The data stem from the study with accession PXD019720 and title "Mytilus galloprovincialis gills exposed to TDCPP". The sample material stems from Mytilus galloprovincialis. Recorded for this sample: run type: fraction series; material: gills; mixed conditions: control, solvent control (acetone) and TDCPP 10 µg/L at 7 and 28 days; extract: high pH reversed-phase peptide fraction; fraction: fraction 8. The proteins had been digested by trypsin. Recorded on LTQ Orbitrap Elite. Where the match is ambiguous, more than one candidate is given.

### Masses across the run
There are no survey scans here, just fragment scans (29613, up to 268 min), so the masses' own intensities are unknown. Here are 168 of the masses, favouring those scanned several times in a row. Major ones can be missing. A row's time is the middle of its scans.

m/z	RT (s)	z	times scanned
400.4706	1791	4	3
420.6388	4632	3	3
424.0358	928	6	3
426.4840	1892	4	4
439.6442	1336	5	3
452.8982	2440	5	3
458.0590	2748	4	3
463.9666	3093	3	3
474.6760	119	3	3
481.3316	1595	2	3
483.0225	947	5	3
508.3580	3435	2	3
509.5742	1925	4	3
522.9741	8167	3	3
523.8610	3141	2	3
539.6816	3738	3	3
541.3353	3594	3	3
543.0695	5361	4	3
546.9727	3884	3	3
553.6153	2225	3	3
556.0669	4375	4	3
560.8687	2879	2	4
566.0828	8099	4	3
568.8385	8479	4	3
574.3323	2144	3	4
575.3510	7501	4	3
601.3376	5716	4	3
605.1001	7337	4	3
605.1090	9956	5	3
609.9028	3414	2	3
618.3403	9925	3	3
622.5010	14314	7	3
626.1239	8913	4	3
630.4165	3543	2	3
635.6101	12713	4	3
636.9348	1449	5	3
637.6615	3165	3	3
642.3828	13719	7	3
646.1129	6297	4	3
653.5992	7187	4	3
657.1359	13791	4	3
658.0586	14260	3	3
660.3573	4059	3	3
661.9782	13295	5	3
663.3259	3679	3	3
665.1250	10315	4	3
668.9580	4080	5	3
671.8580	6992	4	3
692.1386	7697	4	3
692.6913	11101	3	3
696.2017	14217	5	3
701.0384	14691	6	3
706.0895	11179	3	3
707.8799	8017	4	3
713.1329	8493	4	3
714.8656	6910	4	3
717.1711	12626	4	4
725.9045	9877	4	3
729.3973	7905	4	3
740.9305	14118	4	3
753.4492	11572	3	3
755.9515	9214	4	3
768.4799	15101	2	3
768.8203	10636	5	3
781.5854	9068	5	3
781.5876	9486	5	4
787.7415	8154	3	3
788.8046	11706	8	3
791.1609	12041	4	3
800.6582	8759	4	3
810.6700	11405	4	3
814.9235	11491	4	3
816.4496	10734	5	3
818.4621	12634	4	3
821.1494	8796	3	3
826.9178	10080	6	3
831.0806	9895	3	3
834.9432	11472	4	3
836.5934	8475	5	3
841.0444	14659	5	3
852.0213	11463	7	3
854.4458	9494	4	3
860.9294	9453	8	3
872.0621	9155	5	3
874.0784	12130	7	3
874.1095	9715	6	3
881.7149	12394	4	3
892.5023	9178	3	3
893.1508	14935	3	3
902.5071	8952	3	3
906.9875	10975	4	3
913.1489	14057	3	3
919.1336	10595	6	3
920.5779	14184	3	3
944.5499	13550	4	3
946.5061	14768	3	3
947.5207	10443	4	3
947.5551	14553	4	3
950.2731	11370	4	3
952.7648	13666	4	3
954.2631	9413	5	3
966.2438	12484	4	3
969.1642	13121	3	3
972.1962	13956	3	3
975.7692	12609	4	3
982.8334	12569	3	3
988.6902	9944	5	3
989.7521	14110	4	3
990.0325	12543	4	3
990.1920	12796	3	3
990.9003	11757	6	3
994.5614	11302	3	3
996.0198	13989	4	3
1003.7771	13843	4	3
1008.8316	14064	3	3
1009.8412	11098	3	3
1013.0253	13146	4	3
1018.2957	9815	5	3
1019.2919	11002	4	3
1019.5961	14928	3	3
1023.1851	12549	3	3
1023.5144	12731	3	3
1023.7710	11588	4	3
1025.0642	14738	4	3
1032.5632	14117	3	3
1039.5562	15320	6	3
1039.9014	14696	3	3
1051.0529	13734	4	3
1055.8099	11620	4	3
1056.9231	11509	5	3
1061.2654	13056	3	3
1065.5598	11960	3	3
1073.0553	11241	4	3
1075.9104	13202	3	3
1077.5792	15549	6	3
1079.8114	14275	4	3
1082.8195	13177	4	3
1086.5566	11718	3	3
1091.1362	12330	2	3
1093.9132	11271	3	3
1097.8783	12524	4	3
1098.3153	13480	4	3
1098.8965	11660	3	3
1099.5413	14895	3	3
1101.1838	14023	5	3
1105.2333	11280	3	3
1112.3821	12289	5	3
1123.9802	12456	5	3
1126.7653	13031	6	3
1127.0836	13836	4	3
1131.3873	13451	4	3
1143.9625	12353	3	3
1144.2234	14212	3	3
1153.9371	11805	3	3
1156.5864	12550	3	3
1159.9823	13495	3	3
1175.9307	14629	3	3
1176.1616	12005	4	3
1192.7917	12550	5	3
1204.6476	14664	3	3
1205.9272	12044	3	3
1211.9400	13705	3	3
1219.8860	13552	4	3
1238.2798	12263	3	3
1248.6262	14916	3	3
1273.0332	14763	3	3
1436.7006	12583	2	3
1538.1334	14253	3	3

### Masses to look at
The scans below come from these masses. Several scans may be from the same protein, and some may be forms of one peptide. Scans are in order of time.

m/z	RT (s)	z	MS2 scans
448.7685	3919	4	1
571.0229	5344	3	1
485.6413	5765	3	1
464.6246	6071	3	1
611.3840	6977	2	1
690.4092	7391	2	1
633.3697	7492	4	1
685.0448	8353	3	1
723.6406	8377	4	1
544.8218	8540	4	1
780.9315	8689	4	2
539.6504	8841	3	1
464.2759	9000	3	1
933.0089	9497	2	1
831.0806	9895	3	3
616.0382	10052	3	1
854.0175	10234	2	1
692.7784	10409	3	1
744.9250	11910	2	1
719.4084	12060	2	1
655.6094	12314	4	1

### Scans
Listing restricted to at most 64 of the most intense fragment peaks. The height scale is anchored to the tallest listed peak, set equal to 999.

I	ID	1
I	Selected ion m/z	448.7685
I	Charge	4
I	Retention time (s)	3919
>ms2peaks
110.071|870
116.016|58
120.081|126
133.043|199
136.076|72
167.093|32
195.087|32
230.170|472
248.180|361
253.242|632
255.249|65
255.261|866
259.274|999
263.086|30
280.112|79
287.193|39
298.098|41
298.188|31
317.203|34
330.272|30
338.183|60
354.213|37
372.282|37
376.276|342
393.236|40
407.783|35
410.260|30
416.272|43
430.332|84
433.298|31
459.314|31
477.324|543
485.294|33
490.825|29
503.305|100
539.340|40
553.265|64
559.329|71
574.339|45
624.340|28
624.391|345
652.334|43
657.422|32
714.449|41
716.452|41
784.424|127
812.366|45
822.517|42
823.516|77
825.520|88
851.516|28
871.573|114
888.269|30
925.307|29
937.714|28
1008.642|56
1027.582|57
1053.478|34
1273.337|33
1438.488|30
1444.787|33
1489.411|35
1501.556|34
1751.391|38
Candidate: [TMT6plex]-GLGK[TMT6plex]GHC[Carbamidomethyl]FTK[TMT6plex] (99%)
From: Ribosomal protein L15 (MGAL_10B017926, A0A8B6GIJ9)
Identified fragments: 376.276 = y1+, 477.324 = y2+, 624.391 = y3+, 784.424 = y4+, 287.193 = b1+, 407.783 = b4++, 871.573 = b5+, 1008.642 = b6+, 459.314 = y2-H2O+, 372.282 = a2+, 110.071 = H immonium, 120.081 = F immonium, 133.043 = C(cam) immonium, 230.170 = intact tag

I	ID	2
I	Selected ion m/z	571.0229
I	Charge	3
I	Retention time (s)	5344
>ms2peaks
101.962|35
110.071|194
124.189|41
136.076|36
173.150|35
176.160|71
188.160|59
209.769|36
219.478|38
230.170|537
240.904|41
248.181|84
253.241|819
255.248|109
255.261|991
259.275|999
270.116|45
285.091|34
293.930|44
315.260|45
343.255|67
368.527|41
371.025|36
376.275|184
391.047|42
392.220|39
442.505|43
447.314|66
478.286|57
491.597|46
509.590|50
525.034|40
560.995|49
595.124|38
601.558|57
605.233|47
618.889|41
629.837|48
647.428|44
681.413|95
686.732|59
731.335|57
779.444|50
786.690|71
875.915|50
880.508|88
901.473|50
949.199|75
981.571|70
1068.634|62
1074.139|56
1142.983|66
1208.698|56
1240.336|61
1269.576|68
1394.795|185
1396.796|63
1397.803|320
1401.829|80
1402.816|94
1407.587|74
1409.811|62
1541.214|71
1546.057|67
Candidate: [TMT6plex]-IMK[TMT6plex]AQAYAK[TMT6plex] (75%)
From: Heat shock protein 90kDa beta (MGAL_10B072105, A0A8B6BR27), if the peptide is right
Identified fragments: 376.275 = y1+, 447.314 = y2+, 681.413 = y4+, 880.508 = y6+, 343.255 = b1+, 315.260 = a1+, 136.076 = Y immonium, 230.170 = intact tag

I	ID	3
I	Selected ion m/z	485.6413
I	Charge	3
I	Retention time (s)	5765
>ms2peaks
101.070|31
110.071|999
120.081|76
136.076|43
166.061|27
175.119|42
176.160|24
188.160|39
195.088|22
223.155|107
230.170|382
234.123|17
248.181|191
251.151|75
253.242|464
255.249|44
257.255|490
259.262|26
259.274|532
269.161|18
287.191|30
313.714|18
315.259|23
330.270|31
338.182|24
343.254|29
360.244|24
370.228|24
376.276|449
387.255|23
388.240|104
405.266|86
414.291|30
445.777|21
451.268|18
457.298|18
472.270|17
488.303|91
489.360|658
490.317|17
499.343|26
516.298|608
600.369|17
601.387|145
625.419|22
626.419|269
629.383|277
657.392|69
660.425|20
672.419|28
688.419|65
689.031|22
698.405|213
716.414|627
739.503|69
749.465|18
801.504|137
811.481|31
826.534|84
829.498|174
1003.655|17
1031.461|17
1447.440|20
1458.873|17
Candidate: [TMT6plex]-GTQISLHLK[TMT6plex] (99%)
From: Heat shock protein 90kDa beta (MGAL_10B072105, A0A8B6BR27)
Identified fragments: 376.276 = y1+, 489.360 = y2+, 626.419 = y3+, 313.714 = y3++, 739.503 = y4+, 826.534 = y5+, 287.191 = b1+, 388.240 = b2+, 516.298 = b3+, 629.383 = b4+, 716.414 = b5+, 829.498 = b6+, 370.228 = b2-H2O+, 698.405 = b5-H2O+, 811.481 = b6-H2O+, 360.244 = a2+, 488.303 = a3+, 601.387 = a4+, 688.419 = a5+, 801.504 = a6+, 223.155 = internal LH-CO, 251.151 = internal LH, 338.182 = internal SLH, 451.268 = internal ISLH, 101.070 = Q immonium, 110.071 = H immonium, 230.170 = intact tag

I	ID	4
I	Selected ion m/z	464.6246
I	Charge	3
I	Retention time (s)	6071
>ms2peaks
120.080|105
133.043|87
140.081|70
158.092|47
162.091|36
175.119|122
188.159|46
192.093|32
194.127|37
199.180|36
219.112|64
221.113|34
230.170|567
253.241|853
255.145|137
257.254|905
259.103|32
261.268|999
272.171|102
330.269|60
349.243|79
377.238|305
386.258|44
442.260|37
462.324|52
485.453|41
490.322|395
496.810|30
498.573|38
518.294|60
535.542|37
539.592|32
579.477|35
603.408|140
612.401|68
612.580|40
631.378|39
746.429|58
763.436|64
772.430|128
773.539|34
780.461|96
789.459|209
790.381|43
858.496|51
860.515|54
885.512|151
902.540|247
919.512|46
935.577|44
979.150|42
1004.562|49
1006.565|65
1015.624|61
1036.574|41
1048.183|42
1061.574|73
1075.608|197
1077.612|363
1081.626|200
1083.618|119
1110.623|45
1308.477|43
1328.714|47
Candidate: [TMT6plex]-FIIC[Carbamidomethyl]K[TMT6plex]PR (99%)
From: Uncharacterized protein (MGAL_10B081295, A0A8B6ET74)
Identified fragments: 175.119 = y1+, 272.171 = y2+, 789.459 = y4+, 902.540 = y5+, 1015.624 = y6+, 377.238 = b1+, 490.322 = b2+, 603.408 = b3+, 763.436 = b4+, 158.092 = y1-NH3+, 255.145 = y2-NH3+, 612.401 = y3-NH3+, 772.430 = y4-NH3+, 885.512 = y5-NH3+, 349.243 = a1+, 462.324 = a2+, 631.378 = internal IC[Carbamidomethyl]K[TMT6plex], 120.080 = F immonium, 133.043 = C(cam) immonium, 230.170 = intact tag

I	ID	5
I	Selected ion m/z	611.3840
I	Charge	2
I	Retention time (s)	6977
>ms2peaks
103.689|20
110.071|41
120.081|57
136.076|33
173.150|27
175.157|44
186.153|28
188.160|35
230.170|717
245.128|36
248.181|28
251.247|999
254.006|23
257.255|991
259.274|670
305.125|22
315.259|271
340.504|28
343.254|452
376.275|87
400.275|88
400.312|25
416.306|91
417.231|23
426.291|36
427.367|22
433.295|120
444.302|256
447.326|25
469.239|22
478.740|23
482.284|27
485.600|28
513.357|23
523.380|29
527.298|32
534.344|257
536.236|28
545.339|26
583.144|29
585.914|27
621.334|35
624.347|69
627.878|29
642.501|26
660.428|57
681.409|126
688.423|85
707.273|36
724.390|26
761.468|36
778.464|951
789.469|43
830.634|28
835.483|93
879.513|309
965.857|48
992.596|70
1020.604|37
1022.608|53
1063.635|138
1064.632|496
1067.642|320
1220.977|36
Candidate: [TMT6plex]-LTPFTGK[TMT6plex] (99%)
From: Uncharacterized protein (MGAL_10B005637, A0A8B6FYG0)
Identified fragments: 376.275 = y1+, 433.295 = y2+, 534.344 = y3+, 681.409 = y4+, 778.464 = y5+, 879.513 = y6+, 343.254 = b1+, 444.302 = b2+, 688.423 = b4+, 789.469 = b5+, 426.291 = b2-H2O+, 315.259 = a1+, 416.306 = a2+, 513.357 = a3+, 660.428 = a4+, 120.081 = F immonium, 230.170 = intact tag

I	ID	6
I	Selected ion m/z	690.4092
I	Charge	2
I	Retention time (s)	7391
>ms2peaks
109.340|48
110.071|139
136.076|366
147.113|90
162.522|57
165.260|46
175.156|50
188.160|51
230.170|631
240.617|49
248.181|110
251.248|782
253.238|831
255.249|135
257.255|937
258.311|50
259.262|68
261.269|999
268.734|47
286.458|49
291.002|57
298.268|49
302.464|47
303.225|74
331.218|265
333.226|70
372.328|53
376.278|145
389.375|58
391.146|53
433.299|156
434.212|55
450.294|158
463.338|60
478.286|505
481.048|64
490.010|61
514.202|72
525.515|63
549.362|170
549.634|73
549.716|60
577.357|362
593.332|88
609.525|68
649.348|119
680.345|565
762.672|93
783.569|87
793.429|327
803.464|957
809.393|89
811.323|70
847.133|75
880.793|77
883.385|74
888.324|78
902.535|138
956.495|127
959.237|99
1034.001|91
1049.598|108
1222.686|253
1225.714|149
Candidate: [TMT6plex]-TFVPLC[Carbamidomethyl]GK[TMT6plex] (99%)
From: thiopurine S-methyltransferase (MGAL_10B058046, A0A8B6FS95)
Identified fragments: 376.278 = y1+, 433.299 = y2+, 593.332 = y3+, 803.464 = y5+, 902.535 = y6+, 1049.598 = y7+, 331.218 = b1+, 478.286 = b2+, 577.357 = b3+, 303.225 = a1+, 450.294 = a2+, 549.362 = a3+, 230.170 = intact tag

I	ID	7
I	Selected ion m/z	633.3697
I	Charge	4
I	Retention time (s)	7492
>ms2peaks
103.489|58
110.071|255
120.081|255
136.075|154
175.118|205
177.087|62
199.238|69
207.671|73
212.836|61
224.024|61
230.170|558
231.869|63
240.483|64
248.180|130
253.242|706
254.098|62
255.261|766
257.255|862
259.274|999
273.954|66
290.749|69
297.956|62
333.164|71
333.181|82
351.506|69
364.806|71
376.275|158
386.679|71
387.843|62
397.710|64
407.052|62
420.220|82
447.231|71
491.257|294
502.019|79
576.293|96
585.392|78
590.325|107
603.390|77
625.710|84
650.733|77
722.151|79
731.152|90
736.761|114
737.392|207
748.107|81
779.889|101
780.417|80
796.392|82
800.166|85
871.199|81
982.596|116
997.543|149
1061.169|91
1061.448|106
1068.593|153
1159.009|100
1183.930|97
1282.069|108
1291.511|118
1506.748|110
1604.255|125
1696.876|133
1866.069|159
Candidate: [TMT6plex]-MK[TMT6plex]EK[TMT6plex]QEAIFFVAGTSR at M+1 (90%)
From: Heat shock protein 90kDa beta (MGAL_10B072105, A0A8B6BR27)
Identified fragments: 175.118 = y1+, 420.220 = y4+, 491.257 = y5+, 590.325 = y6+, 737.392 = y7+, 997.543 = y9+, 1068.593 = y10+, 120.081 = F immonium, 230.170 = intact tag

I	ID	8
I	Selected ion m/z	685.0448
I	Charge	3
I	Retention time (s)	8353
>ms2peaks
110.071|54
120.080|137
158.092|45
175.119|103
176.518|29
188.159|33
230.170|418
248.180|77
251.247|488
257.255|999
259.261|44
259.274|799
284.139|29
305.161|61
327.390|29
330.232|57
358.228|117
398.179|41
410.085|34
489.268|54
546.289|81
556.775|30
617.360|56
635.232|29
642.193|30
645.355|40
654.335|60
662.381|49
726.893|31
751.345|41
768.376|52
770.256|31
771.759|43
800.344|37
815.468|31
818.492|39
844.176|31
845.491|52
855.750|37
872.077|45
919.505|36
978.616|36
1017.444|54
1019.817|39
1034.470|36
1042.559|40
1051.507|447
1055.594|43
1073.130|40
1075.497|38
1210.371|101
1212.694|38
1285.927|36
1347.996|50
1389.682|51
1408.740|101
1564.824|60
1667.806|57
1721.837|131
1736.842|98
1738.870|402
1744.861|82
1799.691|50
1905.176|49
Candidate: [TMT6plex]-QMGVK[TMT6plex]PWNFGQFR (99%)
From: protein-glutamine gamma-glutamyltransferase (MGAL_10B067886, A0A8B6FD26)
Identified fragments: 175.119 = y1+, 654.335 = y5+, 768.376 = y6+, 1051.507 = y8+, 358.228 = b1+, 489.268 = b2+, 546.289 = b3+, 645.355 = b4+, 158.092 = y1-NH3+, 305.161 = y2-NH3+, 751.345 = y6-NH3+, 330.232 = a1+, 617.360 = a4+, 398.179 = internal PWN, 120.080 = F immonium, 230.170 = intact tag

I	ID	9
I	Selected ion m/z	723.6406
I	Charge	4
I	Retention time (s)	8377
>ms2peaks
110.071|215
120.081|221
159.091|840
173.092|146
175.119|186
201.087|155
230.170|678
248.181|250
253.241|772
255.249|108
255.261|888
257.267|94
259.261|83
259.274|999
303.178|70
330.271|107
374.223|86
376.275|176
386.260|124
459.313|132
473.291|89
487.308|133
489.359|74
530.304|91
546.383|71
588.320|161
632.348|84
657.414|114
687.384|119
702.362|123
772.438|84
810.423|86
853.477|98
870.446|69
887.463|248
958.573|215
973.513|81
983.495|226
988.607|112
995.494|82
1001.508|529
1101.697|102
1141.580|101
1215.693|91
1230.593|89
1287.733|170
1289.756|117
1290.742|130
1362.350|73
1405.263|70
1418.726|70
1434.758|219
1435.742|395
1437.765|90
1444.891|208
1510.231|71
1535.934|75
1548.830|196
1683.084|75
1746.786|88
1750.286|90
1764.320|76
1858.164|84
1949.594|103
Candidate: EAVK[TMT6plex]DDNWLNNDFIK[TMT6plex]TVQQR (99%)
From: Malate dehydrogenase (MGAL_10B049307, Q3S892)
Identified fragments: 175.119 = y1+, 303.178 = y2+, 530.304 = y4+, 988.607 = y6+, 1101.697 = y7+, 201.087 = b2+, 657.414 = b4+, 772.438 = b5+, 887.463 = b6+, 1001.508 = b7+, 870.446 = b6-NH3+, 983.495 = b7-H2O+, 173.092 = a2+, 973.513 = a7+, 588.320 = internal K[TMT6plex]DD, 687.384 = internal VK[TMT6plex]DD, 702.362 = internal K[TMT6plex]DDN, 120.081 = F immonium, 159.091 = W immonium, 230.170 = intact tag

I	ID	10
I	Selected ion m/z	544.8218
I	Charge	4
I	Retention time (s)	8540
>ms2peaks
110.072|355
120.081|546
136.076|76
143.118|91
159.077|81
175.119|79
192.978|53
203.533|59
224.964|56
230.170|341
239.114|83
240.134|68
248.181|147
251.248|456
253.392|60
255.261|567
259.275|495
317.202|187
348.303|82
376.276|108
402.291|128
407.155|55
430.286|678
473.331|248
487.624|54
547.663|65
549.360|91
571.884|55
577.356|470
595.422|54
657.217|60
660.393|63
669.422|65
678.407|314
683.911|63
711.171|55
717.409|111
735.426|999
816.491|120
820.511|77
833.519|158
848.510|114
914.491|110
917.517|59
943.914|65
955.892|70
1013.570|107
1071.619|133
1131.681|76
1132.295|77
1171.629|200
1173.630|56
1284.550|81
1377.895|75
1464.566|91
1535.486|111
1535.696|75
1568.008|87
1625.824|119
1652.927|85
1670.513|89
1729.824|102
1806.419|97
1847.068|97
Candidate: [TMT6plex]-SLFTGLSAVTHFGRPK[TMT6plex] (99%)
From: NAD(P)H oxidase (H2O2-forming) (MGAL_10B003361, A0A8B6EV54)
Identified fragments: 376.276 = y1+, 473.331 = y2+, 833.519 = y5+, 1071.619 = y7+, 317.202 = b1+, 430.286 = b2+, 577.356 = b3+, 678.407 = b4+, 735.426 = b5+, 848.510 = b6+, 669.422 = y4-NH3+, 816.491 = y5-NH3+, 660.393 = b4-H2O+, 717.409 = b5-H2O+, 402.291 = a2+, 549.360 = a3+, 820.511 = a6+, 159.077 = internal TG, 239.114 = internal TH, 110.072 = H immonium, 120.081 = F immonium, 230.170 = intact tag

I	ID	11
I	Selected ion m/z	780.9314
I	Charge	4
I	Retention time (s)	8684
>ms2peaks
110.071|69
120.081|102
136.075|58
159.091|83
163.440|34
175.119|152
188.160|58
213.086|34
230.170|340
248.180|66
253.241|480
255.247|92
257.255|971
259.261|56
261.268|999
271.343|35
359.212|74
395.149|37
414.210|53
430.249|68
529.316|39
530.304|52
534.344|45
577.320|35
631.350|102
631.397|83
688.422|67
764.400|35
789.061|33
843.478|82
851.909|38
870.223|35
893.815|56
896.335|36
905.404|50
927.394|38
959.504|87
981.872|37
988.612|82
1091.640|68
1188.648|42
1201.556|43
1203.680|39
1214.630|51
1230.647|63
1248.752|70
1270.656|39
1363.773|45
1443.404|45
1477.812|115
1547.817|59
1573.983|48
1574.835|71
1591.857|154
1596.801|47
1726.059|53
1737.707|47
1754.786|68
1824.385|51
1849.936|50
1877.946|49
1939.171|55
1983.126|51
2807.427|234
Compared with scan 9, the neutral mass is about 229.16 Da heavier. The peaks in common include that scan's y1+, y4+ and y6+. Shifted by that mass: scan 9's b2+ to 430.249.
Candidate: [TMT6plex]-EAVK[TMT6plex]DDNWLNNDFIK[TMT6plex]TVQQR (99%)
From: Malate dehydrogenase (MGAL_10B049307, Q3S892)
Identified fragments: 175.119 = y1+, 530.304 = y4+, 631.350 = y5+, 988.612 = y6+, 1248.752 = y8+, 1363.773 = y9+, 1477.812 = y10+, 1591.857 = y11+, 359.212 = b1+, 430.249 = b2+, 529.316 = b3+, 414.210 = y3-NH3+, 1574.835 = y11-NH3+, 120.081 = F immonium, 159.091 = W immonium, 230.170 = intact tag

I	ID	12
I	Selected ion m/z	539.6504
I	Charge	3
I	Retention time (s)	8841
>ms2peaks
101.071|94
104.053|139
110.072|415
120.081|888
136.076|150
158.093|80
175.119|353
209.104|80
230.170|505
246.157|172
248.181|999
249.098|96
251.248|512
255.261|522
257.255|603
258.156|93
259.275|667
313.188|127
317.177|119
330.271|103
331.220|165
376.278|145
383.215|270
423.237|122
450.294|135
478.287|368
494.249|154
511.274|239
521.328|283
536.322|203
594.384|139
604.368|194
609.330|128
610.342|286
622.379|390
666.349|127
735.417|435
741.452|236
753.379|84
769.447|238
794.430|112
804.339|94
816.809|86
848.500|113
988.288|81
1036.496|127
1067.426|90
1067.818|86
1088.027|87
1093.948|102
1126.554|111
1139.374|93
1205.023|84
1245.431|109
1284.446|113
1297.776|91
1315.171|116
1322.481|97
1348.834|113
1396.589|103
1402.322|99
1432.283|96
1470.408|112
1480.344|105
Candidate: K[TMT6plex]YTFIAQLFTR (95%)
From: Uncharacterized protein (MGAL_10B005637, A0A8B6FYG0)
Identified fragments: 175.119 = y1+, 423.237 = y3+, 536.322 = y4+, 735.417 = y6+, 848.500 = y7+, 521.328 = b2+, 622.379 = b3+, 769.447 = b4+, 158.093 = y1-NH3+, 258.156 = y2-H2O+, 604.368 = b3-H2O+, 330.271 = a1+, 594.384 = a3+, 741.452 = a4+, 313.188 = internal IAQ, 101.071 = Q immonium, 120.081 = F immonium, 136.076 = Y immonium, 230.170 = intact tag

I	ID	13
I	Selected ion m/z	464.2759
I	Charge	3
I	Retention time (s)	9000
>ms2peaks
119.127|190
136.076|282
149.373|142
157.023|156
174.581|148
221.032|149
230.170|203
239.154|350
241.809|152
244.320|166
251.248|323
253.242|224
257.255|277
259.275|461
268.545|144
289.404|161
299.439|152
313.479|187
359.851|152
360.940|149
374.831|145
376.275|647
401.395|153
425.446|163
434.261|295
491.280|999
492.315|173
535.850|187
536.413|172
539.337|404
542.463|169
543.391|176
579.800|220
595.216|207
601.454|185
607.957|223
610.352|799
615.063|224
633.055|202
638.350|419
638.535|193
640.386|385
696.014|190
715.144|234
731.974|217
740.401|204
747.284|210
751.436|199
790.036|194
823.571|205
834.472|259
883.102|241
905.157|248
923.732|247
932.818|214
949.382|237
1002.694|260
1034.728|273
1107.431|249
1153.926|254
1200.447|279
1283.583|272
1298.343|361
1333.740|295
Candidate: [TMT6plex]-GFGFITYK[TMT6plex] (99%)
From: Heterogeneous nuclear ribonucleoprotein A1/A3 (MGAL_10B015944, A0A8B6D225)
Identified fragments: 376.275 = y1+, 539.337 = y2+, 640.386 = y3+, 434.261 = b2+, 491.280 = b3+, 638.350 = b4+, 751.436 = b5+, 834.472 = b6-H2O+, 610.352 = a4+, 136.076 = Y immonium, 230.170 = intact tag

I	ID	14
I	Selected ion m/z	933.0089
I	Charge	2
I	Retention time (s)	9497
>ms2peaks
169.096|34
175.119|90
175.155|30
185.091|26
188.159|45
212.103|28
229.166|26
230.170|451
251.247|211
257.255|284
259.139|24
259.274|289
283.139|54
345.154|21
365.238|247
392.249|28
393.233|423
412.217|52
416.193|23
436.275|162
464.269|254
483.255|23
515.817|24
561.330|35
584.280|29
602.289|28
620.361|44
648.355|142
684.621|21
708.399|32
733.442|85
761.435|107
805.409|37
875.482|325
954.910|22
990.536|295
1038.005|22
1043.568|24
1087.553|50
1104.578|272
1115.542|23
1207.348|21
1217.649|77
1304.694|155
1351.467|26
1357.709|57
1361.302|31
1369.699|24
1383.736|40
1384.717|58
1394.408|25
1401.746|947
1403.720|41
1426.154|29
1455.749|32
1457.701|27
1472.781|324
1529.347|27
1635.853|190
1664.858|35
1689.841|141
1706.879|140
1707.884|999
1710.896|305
Candidate: [TMT6plex]-YAPSINPANFTALTR (99%)
From: Malate dehydrogenase (MGAL_10B049307, Q3S892)
Identified fragments: 175.119 = y1+, 708.399 = y6+, 990.536 = y9+, 1104.578 = y10+, 1401.746 = y13+, 1472.781 = y14+, 393.233 = b1+, 464.269 = b2+, 648.355 = b4+, 761.435 = b5+, 875.482 = b6+, 1043.568 = b8+, 259.139 = y2-NH3+, 1087.553 = y10-NH3+, 1383.736 = y13-H2O+, 1384.717 = y13-NH3+, 1455.749 = y14-NH3+, 365.238 = a1+, 436.275 = a2+, 620.361 = a4+, 733.442 = a5+, 169.096 = internal AP, 185.091 = internal PS, 212.103 = internal NP, 283.139 = internal NPA, 412.217 = internal PSIN, 602.289 = internal PANFTA, 230.170 = intact tag

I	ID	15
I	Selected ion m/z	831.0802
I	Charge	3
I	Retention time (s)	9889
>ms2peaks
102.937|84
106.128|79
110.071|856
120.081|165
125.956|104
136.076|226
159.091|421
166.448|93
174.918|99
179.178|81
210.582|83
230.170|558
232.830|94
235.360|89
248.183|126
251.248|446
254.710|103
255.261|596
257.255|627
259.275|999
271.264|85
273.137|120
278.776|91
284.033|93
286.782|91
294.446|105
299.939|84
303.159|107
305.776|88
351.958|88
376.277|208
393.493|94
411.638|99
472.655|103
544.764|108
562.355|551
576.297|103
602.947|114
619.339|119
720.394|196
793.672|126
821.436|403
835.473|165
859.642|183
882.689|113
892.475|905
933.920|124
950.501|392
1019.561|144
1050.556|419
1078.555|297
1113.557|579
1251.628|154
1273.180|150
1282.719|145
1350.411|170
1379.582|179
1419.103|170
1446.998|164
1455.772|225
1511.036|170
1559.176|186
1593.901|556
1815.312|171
Candidate: [TMT6plex]-ANFGTTAWYHYDC[Carbamidomethyl]IWK[TMT6plex] (99%)
From: PARP-type domain-containing protein (MGAL_10B084903, A0A8B6FDX7)
Identified fragments: 376.277 = y1+, 562.355 = y2+, 835.473 = y4+, 950.501 = y5+, 1113.557 = y6+, 619.339 = b4+, 720.394 = b5+, 821.436 = b6+, 892.475 = b7+, 1078.555 = b8+, 1050.556 = a8+, 110.071 = H immonium, 120.081 = F immonium, 136.076 = Y immonium, 159.091 = W immonium, 230.170 = intact tag

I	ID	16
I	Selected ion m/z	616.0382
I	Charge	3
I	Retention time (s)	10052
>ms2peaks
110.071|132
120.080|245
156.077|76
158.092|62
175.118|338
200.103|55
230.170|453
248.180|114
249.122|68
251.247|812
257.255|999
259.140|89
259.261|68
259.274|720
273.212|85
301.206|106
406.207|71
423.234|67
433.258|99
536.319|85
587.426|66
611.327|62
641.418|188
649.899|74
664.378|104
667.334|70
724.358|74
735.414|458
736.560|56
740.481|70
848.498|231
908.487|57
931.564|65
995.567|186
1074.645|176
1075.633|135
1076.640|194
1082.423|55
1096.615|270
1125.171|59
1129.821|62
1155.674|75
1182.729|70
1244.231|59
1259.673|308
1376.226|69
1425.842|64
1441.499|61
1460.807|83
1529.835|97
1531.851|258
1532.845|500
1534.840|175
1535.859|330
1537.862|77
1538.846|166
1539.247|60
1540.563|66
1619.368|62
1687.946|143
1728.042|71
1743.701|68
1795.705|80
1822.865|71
Against scan 12, this peptide measures about 229.16 Da heavier. Recurring here: that scan's y1+, y3+, y4+, y6+ and y7+.
Candidate: [TMT6plex]-K[TMT6plex]YTFIAQLFTR (99%)
From: Uncharacterized protein (MGAL_10B005637, A0A8B6FYG0)
Identified fragments: 175.118 = y1+, 423.234 = y3+, 536.319 = y4+, 664.378 = y5+, 735.414 = y6+, 848.498 = y7+, 995.567 = y8+, 1096.615 = y9+, 1259.673 = y10+, 587.426 = b1+, 1182.729 = b6+, 158.092 = y1-NH3+, 259.140 = y2-NH3+, 406.207 = y3-NH3+, 120.080 = F immonium, 230.170 = intact tag

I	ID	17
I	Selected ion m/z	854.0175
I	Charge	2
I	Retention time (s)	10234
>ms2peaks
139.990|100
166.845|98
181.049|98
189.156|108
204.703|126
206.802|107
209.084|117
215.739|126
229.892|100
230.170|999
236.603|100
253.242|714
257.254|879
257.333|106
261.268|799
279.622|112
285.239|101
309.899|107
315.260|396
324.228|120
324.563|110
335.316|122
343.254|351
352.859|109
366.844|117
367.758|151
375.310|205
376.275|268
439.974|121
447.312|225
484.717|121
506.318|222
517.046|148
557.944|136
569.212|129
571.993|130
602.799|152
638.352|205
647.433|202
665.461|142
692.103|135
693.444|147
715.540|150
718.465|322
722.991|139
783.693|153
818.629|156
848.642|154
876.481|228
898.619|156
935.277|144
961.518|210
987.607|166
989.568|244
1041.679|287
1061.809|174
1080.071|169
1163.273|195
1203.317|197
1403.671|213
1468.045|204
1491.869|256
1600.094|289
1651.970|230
Candidate: [TMT6plex]-IYC[Carbamidomethyl]PLLATVAK[TMT6plex] (99%)
From: W2 domain-containing protein (MGAL_10B054127, A0A8B6D9H8)
Identified fragments: 376.275 = y1+, 447.312 = y2+, 647.433 = y4+, 718.465 = y5+, 1041.679 = y8+, 343.254 = b1+, 506.318 = b2+, 876.481 = b5+, 989.568 = b6+, 315.260 = a1+, 638.352 = a3+, 324.228 = internal PLL, 230.170 = intact tag

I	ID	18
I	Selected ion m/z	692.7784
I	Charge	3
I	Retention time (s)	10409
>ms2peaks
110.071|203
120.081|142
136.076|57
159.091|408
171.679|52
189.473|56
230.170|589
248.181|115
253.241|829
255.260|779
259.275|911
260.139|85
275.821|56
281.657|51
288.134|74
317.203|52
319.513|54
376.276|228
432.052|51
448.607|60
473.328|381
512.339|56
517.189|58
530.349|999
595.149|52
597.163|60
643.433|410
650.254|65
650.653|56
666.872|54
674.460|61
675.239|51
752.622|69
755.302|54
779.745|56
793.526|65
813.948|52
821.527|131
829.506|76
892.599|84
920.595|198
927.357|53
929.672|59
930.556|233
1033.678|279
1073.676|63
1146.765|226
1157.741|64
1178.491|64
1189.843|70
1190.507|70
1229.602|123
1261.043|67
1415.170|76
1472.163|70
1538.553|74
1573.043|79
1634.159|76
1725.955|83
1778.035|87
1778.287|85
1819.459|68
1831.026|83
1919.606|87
Candidate: unknown

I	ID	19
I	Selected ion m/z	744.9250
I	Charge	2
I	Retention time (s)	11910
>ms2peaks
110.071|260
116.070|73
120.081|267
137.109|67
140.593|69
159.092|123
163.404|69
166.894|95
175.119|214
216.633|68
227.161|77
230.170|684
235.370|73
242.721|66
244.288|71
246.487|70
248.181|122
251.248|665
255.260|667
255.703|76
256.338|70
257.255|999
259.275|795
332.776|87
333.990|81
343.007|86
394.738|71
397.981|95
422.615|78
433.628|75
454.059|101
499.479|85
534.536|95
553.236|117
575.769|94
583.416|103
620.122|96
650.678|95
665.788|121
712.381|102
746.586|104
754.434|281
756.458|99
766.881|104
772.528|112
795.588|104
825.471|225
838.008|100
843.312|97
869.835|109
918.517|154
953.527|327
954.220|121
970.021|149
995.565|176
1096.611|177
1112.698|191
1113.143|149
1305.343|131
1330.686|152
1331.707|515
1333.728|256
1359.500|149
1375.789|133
Against scan 16, this peptide measures about 357.26 Da lighter. Recurring here: scan 16's y1+, y8+ and y9+. Shifted by that mass: that scan's b6+ to 825.471 (b5+ here).
Candidate: [TMT6plex]-YTFIAQLFTR (85%)
From: Uncharacterized protein (MGAL_10B005637, A0A8B6FYG0)
Identified fragments: 175.119 = y1+, 995.565 = y8+, 1096.611 = y9+, 754.434 = b4+, 825.471 = b5+, 953.527 = b6+, 120.081 = F immonium, 230.170 = intact tag

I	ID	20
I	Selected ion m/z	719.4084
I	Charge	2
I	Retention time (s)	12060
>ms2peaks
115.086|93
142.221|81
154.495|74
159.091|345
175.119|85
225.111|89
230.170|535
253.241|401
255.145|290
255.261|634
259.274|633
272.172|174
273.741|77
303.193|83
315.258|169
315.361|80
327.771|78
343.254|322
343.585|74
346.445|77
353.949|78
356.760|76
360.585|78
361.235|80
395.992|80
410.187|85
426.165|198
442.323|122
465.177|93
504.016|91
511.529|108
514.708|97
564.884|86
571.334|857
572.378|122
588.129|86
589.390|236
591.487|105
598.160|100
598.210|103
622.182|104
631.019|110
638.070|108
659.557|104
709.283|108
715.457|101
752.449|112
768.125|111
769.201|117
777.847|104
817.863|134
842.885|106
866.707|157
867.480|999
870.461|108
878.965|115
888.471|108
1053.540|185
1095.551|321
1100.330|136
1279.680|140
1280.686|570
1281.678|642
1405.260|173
Candidate: [TMT6plex]-IVFYDWLPR (99%)
From: NAD(P)H oxidase (H2O2-forming) (MGAL_10B003361, A0A8B6EV54)
Identified fragments: 175.119 = y1+, 272.172 = y2+, 571.334 = y4+, 1095.551 = y8+, 343.254 = b1+, 442.323 = b2+, 589.390 = b3+, 752.449 = b4+, 867.480 = b5+, 255.145 = y2-NH3+, 315.258 = a1+, 426.165 = internal FYD, 465.177 = internal YDW, 159.091 = W immonium, 230.170 = intact tag

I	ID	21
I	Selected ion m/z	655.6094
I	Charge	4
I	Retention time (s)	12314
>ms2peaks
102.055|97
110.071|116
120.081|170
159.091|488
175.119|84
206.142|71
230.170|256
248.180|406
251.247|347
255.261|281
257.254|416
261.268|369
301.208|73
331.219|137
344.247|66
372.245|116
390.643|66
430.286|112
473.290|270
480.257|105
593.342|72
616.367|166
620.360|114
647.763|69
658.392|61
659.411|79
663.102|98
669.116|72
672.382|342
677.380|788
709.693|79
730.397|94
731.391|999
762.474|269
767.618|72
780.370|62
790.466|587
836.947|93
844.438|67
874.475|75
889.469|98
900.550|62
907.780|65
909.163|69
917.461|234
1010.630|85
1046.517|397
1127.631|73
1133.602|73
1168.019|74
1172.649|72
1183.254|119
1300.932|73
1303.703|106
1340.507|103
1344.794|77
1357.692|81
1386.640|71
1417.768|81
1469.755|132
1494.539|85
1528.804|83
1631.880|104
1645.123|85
Candidate: [TMT6plex]-TVWDWELMNSVK[TMT6plex]PIWTR (99%)
From: Heat shock protein 90kDa beta (MGAL_10B072105, A0A8B6BR27)
Identified fragments: 175.119 = y1+, 672.382 = y5+, 331.219 = b1+, 430.286 = b2+, 616.367 = b3+, 731.391 = b4+, 917.461 = b5+, 1046.517 = b6+, 1172.649 = b15++, 102.055 = E immonium, 159.091 = W immonium, 230.170 = intact tag

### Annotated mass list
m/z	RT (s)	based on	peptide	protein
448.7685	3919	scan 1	[TMT6plex]-GLGK[TMT6plex]GHC[Carbamidomethyl]FTK[TMT6plex]	Ribosomal protein L15 (A0A8B6GIJ9)
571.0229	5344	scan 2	[TMT6plex]-IMK[TMT6plex]AQAYAK[TMT6plex] (uncertain)	Heat shock protein 90kDa beta (A0A8B6BR27), if the peptide is right
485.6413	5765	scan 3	[TMT6plex]-GTQISLHLK[TMT6plex]	Heat shock protein 90kDa beta (A0A8B6BR27)
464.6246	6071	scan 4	[TMT6plex]-FIIC[Carbamidomethyl]K[TMT6plex]PR	Uncharacterized protein (A0A8B6ET74)
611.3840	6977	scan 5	[TMT6plex]-LTPFTGK[TMT6plex]	Uncharacterized protein (A0A8B6FYG0)
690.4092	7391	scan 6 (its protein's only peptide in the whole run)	[TMT6plex]-TFVPLC[Carbamidomethyl]GK[TMT6plex]	thiopurine S-methyltransferase (A0A8B6FS95) (rests on one peptide)
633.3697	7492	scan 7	[TMT6plex]-MK[TMT6plex]EK[TMT6plex]QEAIFFVAGTSR at M+1	Heat shock protein 90kDa beta (A0A8B6BR27)
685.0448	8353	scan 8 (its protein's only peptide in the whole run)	[TMT6plex]-QMGVK[TMT6plex]PWNFGQFR	protein-glutamine gamma-glutamyltransferase (A0A8B6FD26) (rests on one peptide)
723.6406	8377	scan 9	EAVK[TMT6plex]DDNWLNNDFIK[TMT6plex]TVQQR	Malate dehydrogenase (Q3S892)
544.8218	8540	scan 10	[TMT6plex]-SLFTGLSAVTHFGRPK[TMT6plex]	NAD(P)H oxidase (H2O2-forming) (A0A8B6EV54)
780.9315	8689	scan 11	[TMT6plex]-EAVK[TMT6plex]DDNWLNNDFIK[TMT6plex]TVQQR	Malate dehydrogenase (Q3S892)
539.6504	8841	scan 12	K[TMT6plex]YTFIAQLFTR	Uncharacterized protein (A0A8B6FYG0)
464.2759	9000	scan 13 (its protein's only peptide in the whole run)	[TMT6plex]-GFGFITYK[TMT6plex]	Heterogeneous nuclear ribonucleoprotein A1/A3 (A0A8B6D225) (rests on one peptide)
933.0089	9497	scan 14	[TMT6plex]-YAPSINPANFTALTR	Malate dehydrogenase (Q3S892)
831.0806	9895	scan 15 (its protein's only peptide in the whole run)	[TMT6plex]-ANFGTTAWYHYDC[Carbamidomethyl]IWK[TMT6plex]	PARP-type domain-containing protein (A0A8B6FDX7) (rests on one peptide)
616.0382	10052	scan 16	[TMT6plex]-K[TMT6plex]YTFIAQLFTR	Uncharacterized protein (A0A8B6FYG0)
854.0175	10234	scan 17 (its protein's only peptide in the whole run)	[TMT6plex]-IYC[Carbamidomethyl]PLLATVAK[TMT6plex]	W2 domain-containing protein (A0A8B6D9H8) (rests on one peptide)
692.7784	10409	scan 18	unassigned	-
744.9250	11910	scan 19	[TMT6plex]-YTFIAQLFTR	Uncharacterized protein (A0A8B6FYG0)
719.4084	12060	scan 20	[TMT6plex]-IVFYDWLPR	NAD(P)H oxidase (H2O2-forming) (A0A8B6EV54)
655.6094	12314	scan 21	[TMT6plex]-TVWDWELMNSVK[TMT6plex]PIWTR	Heat shock protein 90kDa beta (A0A8B6BR27)

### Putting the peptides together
- Scans 3, 7 and 21: 3 peptides of Heat shock protein 90kDa beta (MGAL_10B072105, A0A8B6BR27). These scans cover residues 247-255, 339-355 and 539-554 of its 1209 residues. Scan 2 may belong here too.
- Scans 5, 12, 16 and 19: 3 peptides of Uncharacterized protein (MGAL_10B005637, A0A8B6FYG0). These scans cover residues 914-920 and 958-968 of its 1011 residues.
- Scans 9, 11 and 14: 2 peptides of Malate dehydrogenase (MGAL_10B049307, Q3S892). These scans cover residues 143-157 and 211-230 of its 333 residues.
- Scans 10 and 20: 2 peptides of NAD(P)H oxidase (H2O2-forming) (MGAL_10B003361, A0A8B6EV54). These scans cover residues 300-308 and 1428-1443 of its 1497 residues.